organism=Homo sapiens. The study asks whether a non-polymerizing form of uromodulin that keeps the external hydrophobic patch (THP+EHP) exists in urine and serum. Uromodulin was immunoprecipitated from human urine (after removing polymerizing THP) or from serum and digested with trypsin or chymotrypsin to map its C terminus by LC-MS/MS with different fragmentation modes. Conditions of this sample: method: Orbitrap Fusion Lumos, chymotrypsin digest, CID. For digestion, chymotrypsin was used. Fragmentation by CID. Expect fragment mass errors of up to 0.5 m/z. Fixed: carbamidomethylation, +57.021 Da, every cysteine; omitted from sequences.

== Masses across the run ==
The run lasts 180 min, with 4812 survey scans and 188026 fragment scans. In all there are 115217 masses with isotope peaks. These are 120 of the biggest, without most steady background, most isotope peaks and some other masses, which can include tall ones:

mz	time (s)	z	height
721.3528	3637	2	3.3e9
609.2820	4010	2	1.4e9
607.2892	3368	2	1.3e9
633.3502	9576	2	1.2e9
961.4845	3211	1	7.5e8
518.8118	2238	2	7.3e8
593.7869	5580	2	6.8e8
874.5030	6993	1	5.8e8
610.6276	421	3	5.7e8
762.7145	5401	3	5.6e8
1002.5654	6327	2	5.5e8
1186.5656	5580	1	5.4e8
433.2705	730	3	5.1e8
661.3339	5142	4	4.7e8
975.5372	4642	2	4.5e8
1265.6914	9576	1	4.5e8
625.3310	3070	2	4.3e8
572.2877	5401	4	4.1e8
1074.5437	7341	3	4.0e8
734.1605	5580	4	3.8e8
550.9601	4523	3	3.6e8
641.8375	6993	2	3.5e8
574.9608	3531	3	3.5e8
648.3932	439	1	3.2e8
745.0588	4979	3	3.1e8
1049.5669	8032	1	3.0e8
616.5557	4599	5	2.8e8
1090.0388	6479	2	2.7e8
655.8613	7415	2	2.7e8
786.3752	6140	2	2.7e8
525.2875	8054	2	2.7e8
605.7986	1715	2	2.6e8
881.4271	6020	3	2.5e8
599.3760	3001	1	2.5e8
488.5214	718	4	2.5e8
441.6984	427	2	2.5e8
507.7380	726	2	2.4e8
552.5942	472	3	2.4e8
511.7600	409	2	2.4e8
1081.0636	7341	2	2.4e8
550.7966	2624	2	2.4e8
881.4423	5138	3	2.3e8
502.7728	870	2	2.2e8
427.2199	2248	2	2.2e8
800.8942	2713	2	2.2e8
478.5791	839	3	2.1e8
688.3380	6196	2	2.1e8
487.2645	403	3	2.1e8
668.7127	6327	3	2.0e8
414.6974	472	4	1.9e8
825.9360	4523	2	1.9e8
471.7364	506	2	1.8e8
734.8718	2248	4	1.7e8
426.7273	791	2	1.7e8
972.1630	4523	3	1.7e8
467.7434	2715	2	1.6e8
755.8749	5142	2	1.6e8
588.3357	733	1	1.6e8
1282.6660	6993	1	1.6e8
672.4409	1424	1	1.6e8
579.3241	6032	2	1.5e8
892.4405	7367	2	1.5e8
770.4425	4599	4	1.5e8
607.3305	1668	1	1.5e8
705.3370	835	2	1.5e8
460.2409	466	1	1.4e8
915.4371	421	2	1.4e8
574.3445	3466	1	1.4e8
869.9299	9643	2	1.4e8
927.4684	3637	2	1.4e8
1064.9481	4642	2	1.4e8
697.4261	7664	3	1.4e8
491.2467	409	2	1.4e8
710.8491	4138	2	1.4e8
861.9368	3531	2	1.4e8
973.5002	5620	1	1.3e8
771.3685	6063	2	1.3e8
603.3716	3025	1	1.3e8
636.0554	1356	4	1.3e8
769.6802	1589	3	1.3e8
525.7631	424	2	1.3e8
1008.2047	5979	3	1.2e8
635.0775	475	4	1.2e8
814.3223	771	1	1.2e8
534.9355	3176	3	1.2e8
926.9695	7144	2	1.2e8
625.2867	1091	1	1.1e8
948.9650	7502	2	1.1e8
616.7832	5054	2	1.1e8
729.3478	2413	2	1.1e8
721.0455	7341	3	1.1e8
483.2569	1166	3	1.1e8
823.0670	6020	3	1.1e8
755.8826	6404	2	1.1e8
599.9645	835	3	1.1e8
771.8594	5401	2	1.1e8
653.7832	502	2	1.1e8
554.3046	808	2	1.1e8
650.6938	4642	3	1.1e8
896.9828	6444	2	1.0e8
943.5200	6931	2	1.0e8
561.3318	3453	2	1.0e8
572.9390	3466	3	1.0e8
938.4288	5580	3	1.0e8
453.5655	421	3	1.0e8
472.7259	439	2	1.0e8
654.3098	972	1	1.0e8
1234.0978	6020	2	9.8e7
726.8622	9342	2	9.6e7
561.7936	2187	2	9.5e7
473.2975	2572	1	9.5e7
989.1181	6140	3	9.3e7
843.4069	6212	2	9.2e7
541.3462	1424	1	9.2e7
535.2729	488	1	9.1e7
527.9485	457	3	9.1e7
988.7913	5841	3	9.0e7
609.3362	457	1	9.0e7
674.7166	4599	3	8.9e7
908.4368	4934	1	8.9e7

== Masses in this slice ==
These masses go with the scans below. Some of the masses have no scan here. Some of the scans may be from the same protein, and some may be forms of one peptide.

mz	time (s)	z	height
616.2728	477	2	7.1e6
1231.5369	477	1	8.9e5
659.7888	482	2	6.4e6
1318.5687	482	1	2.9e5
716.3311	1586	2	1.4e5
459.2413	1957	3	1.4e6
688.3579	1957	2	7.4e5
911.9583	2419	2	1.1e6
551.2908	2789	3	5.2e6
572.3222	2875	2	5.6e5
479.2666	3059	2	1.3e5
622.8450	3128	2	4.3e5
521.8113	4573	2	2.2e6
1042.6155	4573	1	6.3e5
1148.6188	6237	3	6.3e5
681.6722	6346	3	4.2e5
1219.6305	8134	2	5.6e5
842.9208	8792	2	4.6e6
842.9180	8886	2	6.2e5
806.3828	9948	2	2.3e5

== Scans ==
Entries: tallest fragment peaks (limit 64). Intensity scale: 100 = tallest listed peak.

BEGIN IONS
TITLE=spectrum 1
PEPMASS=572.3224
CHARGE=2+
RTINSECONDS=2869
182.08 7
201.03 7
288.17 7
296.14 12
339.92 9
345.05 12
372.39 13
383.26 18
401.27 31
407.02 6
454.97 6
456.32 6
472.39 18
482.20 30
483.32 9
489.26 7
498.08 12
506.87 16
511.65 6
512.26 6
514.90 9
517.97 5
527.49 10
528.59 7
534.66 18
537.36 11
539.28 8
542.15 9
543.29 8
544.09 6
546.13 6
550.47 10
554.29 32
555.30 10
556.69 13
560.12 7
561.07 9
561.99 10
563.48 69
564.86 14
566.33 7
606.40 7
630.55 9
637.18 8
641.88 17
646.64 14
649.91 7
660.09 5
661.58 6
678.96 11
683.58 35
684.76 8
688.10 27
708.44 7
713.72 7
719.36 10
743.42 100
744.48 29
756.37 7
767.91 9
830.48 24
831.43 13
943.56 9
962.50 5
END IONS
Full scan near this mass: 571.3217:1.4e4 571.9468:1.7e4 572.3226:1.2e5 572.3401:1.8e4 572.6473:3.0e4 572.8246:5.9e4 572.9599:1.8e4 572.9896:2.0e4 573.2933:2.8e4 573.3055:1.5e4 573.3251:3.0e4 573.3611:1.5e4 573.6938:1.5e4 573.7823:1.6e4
Best match: LSLSPGERATL (near certain, 99%)
Protein: Immunoglobulin kappa variable 3D-11 (IGKV3D-11, A0A0A0MRZ8) (or a close relative)
Peaks accounted for: 201.03 (b2) | 296.14 (b3-18) | 372.39 (y7^2) | 383.26 (b4-18) | 401.27 (b4) | 456.32 (b9^2) | 472.39 (y9^2) | 506.87 (b10^2 or y10-18^2) | 537.36 (b6-18) | 563.48 (precursor-18^2) | 743.42 (y7) | 744.48 (y7 M+1) | 830.48 (y8) | 831.43 (y8 M+1) | 943.56 (y9)

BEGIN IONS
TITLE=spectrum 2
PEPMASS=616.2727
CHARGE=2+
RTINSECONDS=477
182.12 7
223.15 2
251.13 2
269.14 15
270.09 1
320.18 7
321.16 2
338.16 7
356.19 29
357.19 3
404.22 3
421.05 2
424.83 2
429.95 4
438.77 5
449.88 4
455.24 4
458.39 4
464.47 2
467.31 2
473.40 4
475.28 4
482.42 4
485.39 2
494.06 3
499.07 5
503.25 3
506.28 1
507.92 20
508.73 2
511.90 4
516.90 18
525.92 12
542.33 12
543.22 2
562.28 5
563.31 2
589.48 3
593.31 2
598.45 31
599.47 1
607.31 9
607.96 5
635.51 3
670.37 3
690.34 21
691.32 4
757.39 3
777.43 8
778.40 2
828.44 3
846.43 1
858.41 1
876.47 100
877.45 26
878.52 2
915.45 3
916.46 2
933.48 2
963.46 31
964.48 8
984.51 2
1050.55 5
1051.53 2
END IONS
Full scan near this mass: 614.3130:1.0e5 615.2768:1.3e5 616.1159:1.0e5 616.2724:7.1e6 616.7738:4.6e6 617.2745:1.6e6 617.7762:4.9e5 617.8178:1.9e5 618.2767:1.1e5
Best match: SCRASQSVSSY (near certain, 99%)
Protein: Immunoglobulin kappa variable 3D-11 (IGKV3D-11, A0A0A0MRZ8) (or a close relative)
Peaks accounted for: 182.12 (y1) | 251.13 (y2-18) | 269.14 (y2) | 338.16 (y3-18) | 356.19 (y3) | 357.19 (y3 M+1) | 404.22 (b3) | 455.24 (y4) | 475.28 (b4) | 516.90 (b10-18^2) | 525.92 (b10^2) | 542.33 (y5) | 543.22 (y5 M+1) | 562.28 (b5) | 563.31 (b5 M+1) | 607.31 (precursor-18^2) | 670.37 (y6) | 690.34 (b6) | 691.32 (b6 M+1) | 757.39 (y7) | 777.43 (b7) | 778.40 (b7 M+1) | 828.44 (y8) | 858.41 (b8-18) | 876.47 (b8) | 877.45 (b8 M+1) | 963.46 (b9) | 964.48 (b9 M+1) | 984.51 (y9) | 1050.55 (b10) | 1051.53 (b10 M+1)

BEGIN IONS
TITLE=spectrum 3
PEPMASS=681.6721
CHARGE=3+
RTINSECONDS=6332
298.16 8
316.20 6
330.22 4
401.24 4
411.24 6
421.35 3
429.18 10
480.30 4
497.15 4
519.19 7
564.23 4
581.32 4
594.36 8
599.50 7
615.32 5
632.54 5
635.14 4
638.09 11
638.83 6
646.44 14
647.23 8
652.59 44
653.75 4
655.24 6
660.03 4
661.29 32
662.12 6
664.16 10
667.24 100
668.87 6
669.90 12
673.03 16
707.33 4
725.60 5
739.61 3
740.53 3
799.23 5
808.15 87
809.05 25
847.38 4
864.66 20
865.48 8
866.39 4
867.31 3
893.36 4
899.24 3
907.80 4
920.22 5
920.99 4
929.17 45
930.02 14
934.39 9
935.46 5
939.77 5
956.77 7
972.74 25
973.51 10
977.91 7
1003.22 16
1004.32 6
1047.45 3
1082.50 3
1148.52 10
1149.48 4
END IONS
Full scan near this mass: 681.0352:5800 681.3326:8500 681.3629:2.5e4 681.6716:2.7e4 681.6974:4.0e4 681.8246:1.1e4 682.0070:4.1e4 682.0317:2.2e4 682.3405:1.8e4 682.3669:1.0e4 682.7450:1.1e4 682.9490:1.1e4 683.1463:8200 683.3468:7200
Best match: VSELPIMHQDWLNGKEF (near certain, 99%)
Peaks accounted for: 316.20 (b3) | 411.24 (b4-18) | 429.18 (b4) | 480.30 (y4) | 594.36 (y5) | 668.87 (b11^2) | 707.33 (y6) | 725.60 (b12^2) | 808.15 (y13^2) | 864.66 (y14^2) | 893.36 (y7) | 929.17 (y15^2) | 972.74 (y16^2)

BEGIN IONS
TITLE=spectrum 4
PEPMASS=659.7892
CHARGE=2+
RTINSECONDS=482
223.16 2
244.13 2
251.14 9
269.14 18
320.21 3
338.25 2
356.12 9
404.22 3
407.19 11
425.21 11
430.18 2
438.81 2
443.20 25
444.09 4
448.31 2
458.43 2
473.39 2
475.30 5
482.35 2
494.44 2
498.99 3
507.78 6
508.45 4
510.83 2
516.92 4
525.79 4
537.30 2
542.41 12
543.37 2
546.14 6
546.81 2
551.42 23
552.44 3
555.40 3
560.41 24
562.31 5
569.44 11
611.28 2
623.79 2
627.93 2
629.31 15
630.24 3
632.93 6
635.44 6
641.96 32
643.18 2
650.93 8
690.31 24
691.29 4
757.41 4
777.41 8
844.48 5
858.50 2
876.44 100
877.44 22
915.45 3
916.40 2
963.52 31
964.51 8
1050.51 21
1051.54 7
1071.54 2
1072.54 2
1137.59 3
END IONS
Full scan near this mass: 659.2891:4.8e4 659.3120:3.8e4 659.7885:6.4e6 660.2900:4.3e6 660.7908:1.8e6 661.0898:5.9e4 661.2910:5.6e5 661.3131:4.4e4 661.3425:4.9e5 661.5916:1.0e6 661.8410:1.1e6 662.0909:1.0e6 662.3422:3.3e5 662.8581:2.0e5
Best match: SCRASQSVSSSY (near certain, 99%)
Protein: Immunoglobulin kappa variable 3D-7 (IGKV3D-7, A0A0C4DH55) (or a close relative)
Peaks accounted for: 251.14 (y2-18) | 269.14 (y2) | 338.25 (y3-18) | 356.12 (y3) | 404.22 (b3) | 425.21 (y4-18) | 443.20 (y4) | 444.09 (y4 M+1) | 475.30 (b4) | 542.41 (y5) | 543.37 (y5 M+1) | 560.41 (b11-18^2) | 562.31 (b5) | 569.44 (b11^2) | 611.28 (y6-18) | 629.31 (y6) | 630.24 (y6 M+1) | 650.93 (precursor-18^2) | 690.31 (b6) | 691.29 (b6 M+1) | 757.41 (y7) | 777.41 (b7) | 844.48 (y8) | 876.44 (b8) | 877.44 (b8 M+1) | 915.45 (y9) | 916.40 (y9 M+1) | 963.52 (b9) | 964.51 (b9 M+1) | 1050.51 (b10) | 1051.54 (b10 M+1) | 1137.59 (b11)

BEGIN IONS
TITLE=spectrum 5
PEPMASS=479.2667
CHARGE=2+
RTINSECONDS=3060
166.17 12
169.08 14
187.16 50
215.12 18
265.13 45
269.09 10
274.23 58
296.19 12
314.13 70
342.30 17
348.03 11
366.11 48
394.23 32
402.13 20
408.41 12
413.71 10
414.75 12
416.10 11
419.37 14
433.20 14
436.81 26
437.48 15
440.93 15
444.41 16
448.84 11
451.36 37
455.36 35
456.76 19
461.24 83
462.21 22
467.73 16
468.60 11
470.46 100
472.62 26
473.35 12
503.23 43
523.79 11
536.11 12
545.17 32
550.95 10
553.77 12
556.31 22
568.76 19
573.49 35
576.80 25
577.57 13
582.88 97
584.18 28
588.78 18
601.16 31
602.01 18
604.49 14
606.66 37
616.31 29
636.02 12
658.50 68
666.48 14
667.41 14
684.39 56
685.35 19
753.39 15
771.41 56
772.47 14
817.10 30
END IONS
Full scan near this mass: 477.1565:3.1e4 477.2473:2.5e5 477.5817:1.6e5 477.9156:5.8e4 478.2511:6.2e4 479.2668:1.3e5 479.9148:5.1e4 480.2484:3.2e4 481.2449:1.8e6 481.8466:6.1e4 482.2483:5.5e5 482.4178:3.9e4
Best match: DILLTQSPA (very likely, 85%)
Peaks accounted for: 169.08 (y2-18) | 187.16 (y2) | 274.23 (y3) | 314.13 (a3) | 342.30 (b3) | 402.13 (y4) | 455.36 (b4) | 470.46 (precursor-18^2) | 503.23 (y5) | 556.31 (b5) | 616.31 (y6) | 667.41 (b6-17) | 684.39 (b6) | 685.35 (b6 M+1) | 753.39 (b7-18) | 771.41 (b7) | 772.47 (b7 M+1)

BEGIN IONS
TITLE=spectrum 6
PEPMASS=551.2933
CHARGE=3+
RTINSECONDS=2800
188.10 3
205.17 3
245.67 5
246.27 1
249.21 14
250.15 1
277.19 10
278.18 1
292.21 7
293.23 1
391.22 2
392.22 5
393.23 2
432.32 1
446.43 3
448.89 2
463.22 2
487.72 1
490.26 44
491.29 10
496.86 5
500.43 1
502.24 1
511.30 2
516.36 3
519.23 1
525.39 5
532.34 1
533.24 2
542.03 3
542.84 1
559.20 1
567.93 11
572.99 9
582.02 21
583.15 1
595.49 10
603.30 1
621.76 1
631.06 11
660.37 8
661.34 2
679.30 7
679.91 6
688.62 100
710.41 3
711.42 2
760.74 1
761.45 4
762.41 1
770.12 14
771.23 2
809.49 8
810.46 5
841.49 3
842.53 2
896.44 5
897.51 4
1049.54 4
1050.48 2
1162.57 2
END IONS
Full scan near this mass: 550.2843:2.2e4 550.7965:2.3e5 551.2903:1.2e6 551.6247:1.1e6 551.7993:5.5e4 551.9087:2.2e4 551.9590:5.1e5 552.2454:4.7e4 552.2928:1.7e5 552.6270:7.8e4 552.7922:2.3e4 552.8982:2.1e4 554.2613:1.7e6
Best match: IYDASNRATGIPARF (near certain, 99%)
Protein: Immunoglobulin kappa variable 3D-11 (IGKV3D-11, A0A0A0MRZ8) (or a close relative)
Peaks accounted for: 245.67 (y4^2) | 249.21 (a2) | 277.19 (b2) | 392.22 (b3) | 446.43 (b8^2) | 463.22 (b4) | 490.26 (y4) | 491.29 (y4 M+1) | 496.86 (b9^2) | 516.36 (b10-18^2) | 525.39 (b10^2) | 572.99 (b11-18^2) | 582.02 (b11^2) | 595.49 (y11^2) | 631.06 (y12^2) | 660.37 (y6) | 661.34 (y6 M+1) | 688.62 (y13^2) | 761.45 (y7) | 762.41 (y7 M+1) | 770.12 (y14^2) | 1049.54 (b10) | 1050.48 (b10 M+1) | 1162.57 (b11)

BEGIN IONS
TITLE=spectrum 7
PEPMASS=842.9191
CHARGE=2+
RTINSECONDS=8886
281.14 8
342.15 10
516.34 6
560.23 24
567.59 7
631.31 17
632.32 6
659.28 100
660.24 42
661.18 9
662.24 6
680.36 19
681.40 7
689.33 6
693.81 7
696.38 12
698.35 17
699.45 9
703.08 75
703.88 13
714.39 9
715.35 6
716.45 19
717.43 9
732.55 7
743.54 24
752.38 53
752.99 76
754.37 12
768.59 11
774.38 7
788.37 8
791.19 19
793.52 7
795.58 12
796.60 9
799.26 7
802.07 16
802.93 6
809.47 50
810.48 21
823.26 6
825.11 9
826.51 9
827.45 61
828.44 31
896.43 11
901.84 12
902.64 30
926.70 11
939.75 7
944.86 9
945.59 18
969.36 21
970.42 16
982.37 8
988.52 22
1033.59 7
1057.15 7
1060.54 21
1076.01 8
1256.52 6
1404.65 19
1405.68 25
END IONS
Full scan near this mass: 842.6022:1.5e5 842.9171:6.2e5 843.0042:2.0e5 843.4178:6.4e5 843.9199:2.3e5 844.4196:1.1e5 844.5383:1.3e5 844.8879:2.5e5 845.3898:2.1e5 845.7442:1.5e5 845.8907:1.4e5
Best match: unknown

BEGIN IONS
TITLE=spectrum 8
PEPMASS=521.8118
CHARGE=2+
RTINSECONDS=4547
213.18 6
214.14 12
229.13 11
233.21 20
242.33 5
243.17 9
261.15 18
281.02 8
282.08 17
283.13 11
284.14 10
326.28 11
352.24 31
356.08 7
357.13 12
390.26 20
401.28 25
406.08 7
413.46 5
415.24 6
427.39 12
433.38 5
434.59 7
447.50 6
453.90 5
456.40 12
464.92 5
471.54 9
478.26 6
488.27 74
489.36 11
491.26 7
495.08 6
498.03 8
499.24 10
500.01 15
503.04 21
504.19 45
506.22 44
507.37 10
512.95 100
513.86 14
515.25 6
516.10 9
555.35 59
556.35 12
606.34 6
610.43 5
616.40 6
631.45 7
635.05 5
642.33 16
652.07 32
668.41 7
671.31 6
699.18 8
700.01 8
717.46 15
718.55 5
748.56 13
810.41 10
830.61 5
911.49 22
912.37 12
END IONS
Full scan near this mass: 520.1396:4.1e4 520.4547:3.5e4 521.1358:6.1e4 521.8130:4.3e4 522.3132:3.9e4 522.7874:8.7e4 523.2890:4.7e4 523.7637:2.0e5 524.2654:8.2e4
Best match: IVLTQSPATL (very likely, 85%); or IVLTQSPAIT (long shot, 15%)
More than one sequence is compatible with the scan.
Protein: Immunoglobulin kappa variable 3D-11 (IGKV3D-11, A0A0A0MRZ8) (or a close relative)
Peaks accounted for, assuming the first: 213.18 (b2) | 233.21 (y2) | 326.28 (b3) | 401.28 (y4) | 427.39 (b4) | 488.27 (y5) | 489.36 (y5 M+1) | 512.95 (precursor-18^2) | 555.35 (b5) | 556.35 (b5 M+1) | 616.40 (y6) | 642.33 (b6) | 717.46 (y7) | 718.55 (y7 M+1) | 810.41 (b8) | 830.61 (y8) | 911.49 (b9) | 912.37 (b9 M+1)

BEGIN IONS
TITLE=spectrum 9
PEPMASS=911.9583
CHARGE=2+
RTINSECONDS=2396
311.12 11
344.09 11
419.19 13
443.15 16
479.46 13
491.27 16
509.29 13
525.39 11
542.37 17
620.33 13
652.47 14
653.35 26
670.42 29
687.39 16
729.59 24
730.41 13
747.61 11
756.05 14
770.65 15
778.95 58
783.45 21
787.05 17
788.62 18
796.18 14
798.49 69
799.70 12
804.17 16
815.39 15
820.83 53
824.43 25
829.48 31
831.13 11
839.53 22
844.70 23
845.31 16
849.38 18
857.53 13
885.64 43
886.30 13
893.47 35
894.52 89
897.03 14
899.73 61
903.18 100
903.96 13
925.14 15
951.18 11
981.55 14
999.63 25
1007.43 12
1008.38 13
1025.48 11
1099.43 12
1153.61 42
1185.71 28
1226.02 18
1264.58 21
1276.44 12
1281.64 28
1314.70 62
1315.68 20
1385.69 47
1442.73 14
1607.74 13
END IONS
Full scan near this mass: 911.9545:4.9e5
Best match: SKLNVQKSNWEAGNTF (near certain, 99%)
Peaks accounted for: 491.27 (y5-18) | 509.29 (y5) | 525.39 (b5-17) | 542.37 (b5) | 620.33 (y6-18) | 652.47 (b6-18) | 653.35 (b6-17) | 670.42 (b6) | 778.95 (b14^2) | 798.49 (b7) | 824.43 (y7) | 829.48 (b15^2) | 885.64 (b8) | 903.18 (precursor-18^2) | 981.55 (b9-18) | 999.63 (b9) | 1007.43 (y9-18) | 1025.48 (y9) | 1153.61 (y10) | 1185.71 (b10) | 1264.58 (y11-17) | 1281.64 (y11) | 1314.70 (b11) | 1315.68 (b11 M+1) | 1385.69 (b12) | 1442.73 (b13) | 1607.74 (y14)

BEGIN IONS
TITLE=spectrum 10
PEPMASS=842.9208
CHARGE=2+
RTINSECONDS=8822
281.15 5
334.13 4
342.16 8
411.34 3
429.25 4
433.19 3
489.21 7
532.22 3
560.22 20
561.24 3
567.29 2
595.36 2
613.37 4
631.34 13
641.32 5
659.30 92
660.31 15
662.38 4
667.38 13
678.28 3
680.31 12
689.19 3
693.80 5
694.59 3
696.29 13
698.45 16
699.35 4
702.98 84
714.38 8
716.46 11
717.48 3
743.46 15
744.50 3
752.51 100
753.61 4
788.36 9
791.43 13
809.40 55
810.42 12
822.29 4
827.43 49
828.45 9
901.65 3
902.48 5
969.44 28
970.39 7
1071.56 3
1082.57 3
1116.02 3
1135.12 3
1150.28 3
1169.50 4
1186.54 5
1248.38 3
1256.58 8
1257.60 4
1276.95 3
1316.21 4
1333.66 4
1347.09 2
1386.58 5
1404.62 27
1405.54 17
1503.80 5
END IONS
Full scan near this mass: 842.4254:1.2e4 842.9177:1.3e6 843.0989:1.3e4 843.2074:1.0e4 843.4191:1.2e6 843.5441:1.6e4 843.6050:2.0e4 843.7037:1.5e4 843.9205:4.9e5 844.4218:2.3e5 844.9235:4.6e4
Best match: no reliable match

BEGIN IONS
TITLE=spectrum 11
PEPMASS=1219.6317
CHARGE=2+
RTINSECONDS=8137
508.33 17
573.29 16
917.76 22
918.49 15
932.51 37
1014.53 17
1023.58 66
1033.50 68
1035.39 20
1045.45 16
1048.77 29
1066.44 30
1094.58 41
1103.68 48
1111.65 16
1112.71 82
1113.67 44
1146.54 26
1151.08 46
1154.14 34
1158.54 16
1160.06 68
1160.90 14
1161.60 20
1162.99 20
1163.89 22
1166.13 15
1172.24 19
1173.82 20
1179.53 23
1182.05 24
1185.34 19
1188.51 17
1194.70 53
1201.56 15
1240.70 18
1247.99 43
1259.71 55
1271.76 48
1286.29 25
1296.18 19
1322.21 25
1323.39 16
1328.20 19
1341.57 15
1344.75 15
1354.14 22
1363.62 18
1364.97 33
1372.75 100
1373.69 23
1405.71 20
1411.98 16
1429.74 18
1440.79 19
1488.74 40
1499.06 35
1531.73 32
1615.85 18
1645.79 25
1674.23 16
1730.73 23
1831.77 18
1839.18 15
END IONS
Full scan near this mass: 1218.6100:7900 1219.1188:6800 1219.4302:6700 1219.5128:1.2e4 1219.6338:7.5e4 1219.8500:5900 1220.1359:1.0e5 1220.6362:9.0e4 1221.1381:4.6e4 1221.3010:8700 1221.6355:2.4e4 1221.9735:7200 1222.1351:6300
Best match: no confident match

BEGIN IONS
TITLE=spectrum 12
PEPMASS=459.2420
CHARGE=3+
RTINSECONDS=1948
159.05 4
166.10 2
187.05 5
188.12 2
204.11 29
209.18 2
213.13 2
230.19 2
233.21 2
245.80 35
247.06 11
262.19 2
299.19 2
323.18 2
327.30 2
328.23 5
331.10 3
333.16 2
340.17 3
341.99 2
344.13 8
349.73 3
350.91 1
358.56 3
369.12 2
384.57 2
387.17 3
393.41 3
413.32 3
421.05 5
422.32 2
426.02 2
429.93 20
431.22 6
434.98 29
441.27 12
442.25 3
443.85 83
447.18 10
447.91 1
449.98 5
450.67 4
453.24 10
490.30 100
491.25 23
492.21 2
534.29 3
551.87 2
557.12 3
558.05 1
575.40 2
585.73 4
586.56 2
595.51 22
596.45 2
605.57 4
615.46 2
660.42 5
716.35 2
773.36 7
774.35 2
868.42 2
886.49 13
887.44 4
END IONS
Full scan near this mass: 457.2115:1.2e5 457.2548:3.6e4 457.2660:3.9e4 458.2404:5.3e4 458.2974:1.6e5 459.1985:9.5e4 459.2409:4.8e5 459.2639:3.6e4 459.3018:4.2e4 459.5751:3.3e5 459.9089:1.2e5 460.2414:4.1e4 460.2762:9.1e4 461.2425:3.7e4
Relative to scan 6, this peptide measures about 276.15 Da lighter. The peaks in common include that scan's y4, y4^2, y6 and y11^2. Moved by the same mass, divided by the ion's charge: that scan's b4 to 187.05 (b2 here), b10 to 773.36 (b8 here), b10^2 to 387.17 (b8^2 here), b11 to 886.49 (b9 here), b11^2 to 443.85 (b9^2 here).
Best match: DASNRATGIPARF (near certain, 99%)
Protein: Immunoglobulin kappa variable 3D-11 (IGKV3D-11, A0A0A0MRZ8) (or a close relative)
Peaks accounted for: 159.05 (a2) | 187.05 (b2) | 245.80 (y4^2) | 349.73 (b7-18^2) | 387.17 (b8^2) | 434.98 (b9-18^2) | 443.85 (b9^2) | 453.24 (precursor-18^3) | 490.30 (y4) | 491.25 (y4 M+1) | 595.51 (y11^2) | 660.42 (y6) | 716.35 (b7) | 773.36 (b8) | 774.35 (b8 M+1) | 868.42 (b9-18) | 886.49 (b9) | 887.44 (b9 M+1)

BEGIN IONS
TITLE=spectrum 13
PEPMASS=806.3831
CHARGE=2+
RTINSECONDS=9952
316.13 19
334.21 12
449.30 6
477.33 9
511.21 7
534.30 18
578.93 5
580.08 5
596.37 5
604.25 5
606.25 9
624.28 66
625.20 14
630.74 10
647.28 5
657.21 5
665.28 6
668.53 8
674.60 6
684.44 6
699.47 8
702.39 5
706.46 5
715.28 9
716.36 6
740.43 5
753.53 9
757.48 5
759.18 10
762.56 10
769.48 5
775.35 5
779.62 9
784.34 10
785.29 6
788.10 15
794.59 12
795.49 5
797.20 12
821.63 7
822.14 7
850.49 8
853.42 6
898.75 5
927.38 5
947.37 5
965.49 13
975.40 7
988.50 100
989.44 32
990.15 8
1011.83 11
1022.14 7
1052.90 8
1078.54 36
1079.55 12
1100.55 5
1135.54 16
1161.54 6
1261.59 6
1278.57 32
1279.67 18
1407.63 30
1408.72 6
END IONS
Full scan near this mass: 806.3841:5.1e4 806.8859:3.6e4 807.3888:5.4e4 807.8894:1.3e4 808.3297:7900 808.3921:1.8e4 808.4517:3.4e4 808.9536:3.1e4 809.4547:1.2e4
Best match: ITDFFPEDITVEW (near certain, 99%)
Peaks accounted for: 316.13 (y2-18) | 334.21 (y2) | 449.30 (a4) | 477.33 (b4) | 534.30 (y4) | 596.37 (a5) | 606.25 (b5-18) | 624.28 (b5) | 625.20 (b5 M+1) | 647.28 (y5) | 762.56 (y6) | 797.20 (precursor-18^2) | 850.49 (b7) | 947.37 (b8-18) | 965.49 (b8) | 988.50 (y8) | 989.44 (y8 M+1) | 1078.54 (b9) | 1079.55 (b9 M+1) | 1135.54 (y9) | 1161.54 (b10-18) | 1261.59 (b11-17) | 1278.57 (b11) | 1279.67 (b11 M+1) | 1407.63 (b12) | 1408.72 (b12 M+1)

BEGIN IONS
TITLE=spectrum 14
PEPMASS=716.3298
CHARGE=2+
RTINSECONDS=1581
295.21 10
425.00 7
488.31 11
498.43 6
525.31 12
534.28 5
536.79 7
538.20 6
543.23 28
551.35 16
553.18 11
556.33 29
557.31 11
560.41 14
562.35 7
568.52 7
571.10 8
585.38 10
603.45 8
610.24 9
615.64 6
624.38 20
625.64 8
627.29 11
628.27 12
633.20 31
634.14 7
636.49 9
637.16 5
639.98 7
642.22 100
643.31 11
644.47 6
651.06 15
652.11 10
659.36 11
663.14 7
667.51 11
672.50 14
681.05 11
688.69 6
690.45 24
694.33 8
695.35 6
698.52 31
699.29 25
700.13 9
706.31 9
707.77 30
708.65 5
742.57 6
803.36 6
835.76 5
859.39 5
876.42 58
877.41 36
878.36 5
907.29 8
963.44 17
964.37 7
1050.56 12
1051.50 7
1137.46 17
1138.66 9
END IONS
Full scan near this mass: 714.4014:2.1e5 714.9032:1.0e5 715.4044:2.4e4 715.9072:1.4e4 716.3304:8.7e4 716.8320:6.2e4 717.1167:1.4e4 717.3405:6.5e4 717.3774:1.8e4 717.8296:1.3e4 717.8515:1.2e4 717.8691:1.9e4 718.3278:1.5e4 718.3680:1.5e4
Against scan 4, this peptide measures about 113.08 Da heavier. Recurring here: that scan's b5, b6, b8, b9, b10 and b11. Moved by the same mass: that scan's y4 to 556.33 (y5 here).
Best match: SCRASQSVSSSYL (very likely, 95%)
Protein: Immunoglobulin kappa variable 3D-7 (IGKV3D-7, A0A0C4DH55) (or a close relative)
Peaks accounted for: 295.21 (y2) | 534.28 (a5) | 538.20 (y5-18) | 556.33 (y5) | 557.31 (y5 M+1) | 562.35 (b5) | 651.06 (b12^2) | 690.45 (b6) | 707.77 (precursor-18^2) | 859.39 (b8-17) | 876.42 (b8) | 877.41 (b8 M+1) | 963.44 (b9) | 964.37 (b9 M+1) | 1050.56 (b10) | 1051.50 (b10 M+1) | 1137.46 (b11) | 1138.66 (b11 M+1)

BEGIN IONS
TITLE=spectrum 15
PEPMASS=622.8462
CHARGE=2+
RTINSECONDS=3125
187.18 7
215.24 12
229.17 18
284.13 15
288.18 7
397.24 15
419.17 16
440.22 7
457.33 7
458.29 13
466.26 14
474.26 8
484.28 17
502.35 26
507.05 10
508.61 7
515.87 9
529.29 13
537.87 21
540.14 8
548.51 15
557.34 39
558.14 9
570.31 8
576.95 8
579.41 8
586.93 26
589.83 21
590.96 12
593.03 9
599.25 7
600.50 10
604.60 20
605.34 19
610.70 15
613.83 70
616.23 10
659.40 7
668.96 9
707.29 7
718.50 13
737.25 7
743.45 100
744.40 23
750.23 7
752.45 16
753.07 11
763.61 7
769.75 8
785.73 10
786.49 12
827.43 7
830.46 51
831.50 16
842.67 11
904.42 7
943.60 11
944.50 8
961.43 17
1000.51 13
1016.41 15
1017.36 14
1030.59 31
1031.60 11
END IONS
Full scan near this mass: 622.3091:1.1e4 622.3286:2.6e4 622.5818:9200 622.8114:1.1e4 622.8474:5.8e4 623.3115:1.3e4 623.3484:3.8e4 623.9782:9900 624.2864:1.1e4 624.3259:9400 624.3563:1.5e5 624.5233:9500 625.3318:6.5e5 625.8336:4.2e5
Compared with scan 1, this peptide measures about 101.05 Da heavier. Recurring here: that scan's y7, y8 and y9. Moved by the same mass: that scan's b4 to 502.35 (b5 here).
Best match: TLSLSPGERATL (near certain, 99%)
Protein: Immunoglobulin kappa variable 3D-11 (IGKV3D-11, A0A0A0MRZ8) (or a close relative)
Peaks accounted for: 187.18 (a2) | 215.24 (b2) | 284.13 (b3-18) | 397.24 (b4-18) | 474.26 (a5) | 484.28 (b5-18) | 502.35 (b5) | 507.05 (b10^2 or y10-18^2) | 515.87 (y10^2) | 557.34 (b11^2) | 599.25 (b6) | 613.83 (precursor-18^2) | 743.45 (y7) | 744.40 (y7 M+1) | 830.46 (y8) | 831.50 (y8 M+1) | 943.60 (y9) | 944.50 (y9 M+1) | 1030.59 (y10) | 1031.60 (y10 M+1)

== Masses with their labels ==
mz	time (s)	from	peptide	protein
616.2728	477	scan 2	SCRASQSVSSY	IGKV3D-11 (or a close relative)
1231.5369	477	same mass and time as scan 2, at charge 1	SCRASQSVSSY	IGKV3D-11 (or a close relative)
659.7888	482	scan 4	SCRASQSVSSSY	IGKV3D-7 (or a close relative)
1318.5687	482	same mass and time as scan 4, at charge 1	SCRASQSVSSSY	IGKV3D-7 (or a close relative)
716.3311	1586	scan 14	SCRASQSVSSSYL	IGKV3D-7 (or a close relative)
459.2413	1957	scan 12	DASNRATGIPARF	IGKV3D-11 (or a close relative)
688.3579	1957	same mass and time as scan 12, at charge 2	DASNRATGIPARF	IGKV3D-11 (or a close relative)
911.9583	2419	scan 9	SKLNVQKSNWEAGNTF	-
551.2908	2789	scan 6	IYDASNRATGIPARF	IGKV3D-11 (or a close relative)
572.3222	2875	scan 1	LSLSPGERATL	IGKV3D-11 (or a close relative)
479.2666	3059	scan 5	DILLTQSPA	-
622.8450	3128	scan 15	TLSLSPGERATL	IGKV3D-11 (or a close relative)
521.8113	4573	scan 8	IVLTQSPATL	IGKV3D-11 (or a close relative)
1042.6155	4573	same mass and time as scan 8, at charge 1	IVLTQSPATL	IGKV3D-11 (or a close relative)
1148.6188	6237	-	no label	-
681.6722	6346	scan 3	VSELPIMHQDWLNGKEF	-
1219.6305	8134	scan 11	no label	-
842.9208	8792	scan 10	no label	-
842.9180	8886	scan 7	no label	-
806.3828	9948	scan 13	ITDFFPEDITVEW	-

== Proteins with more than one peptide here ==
- Scans 1, 2, 6, 8, 12 and 15: 6 peptides of Immunoglobulin kappa variable 3D-11 (IGKV3D-11, A0A0A0MRZ8). These scans cover residues 22-52 and 68-82 of its 115 residues. Each could also come from a close relative.
- Scans 4 and 14: 2 peptides of Immunoglobulin kappa variable 3D-7 (IGKV3D-7, A0A0C4DH55). These scans cover residues 45-57 of its 119 residues. Each could also come from a close relative.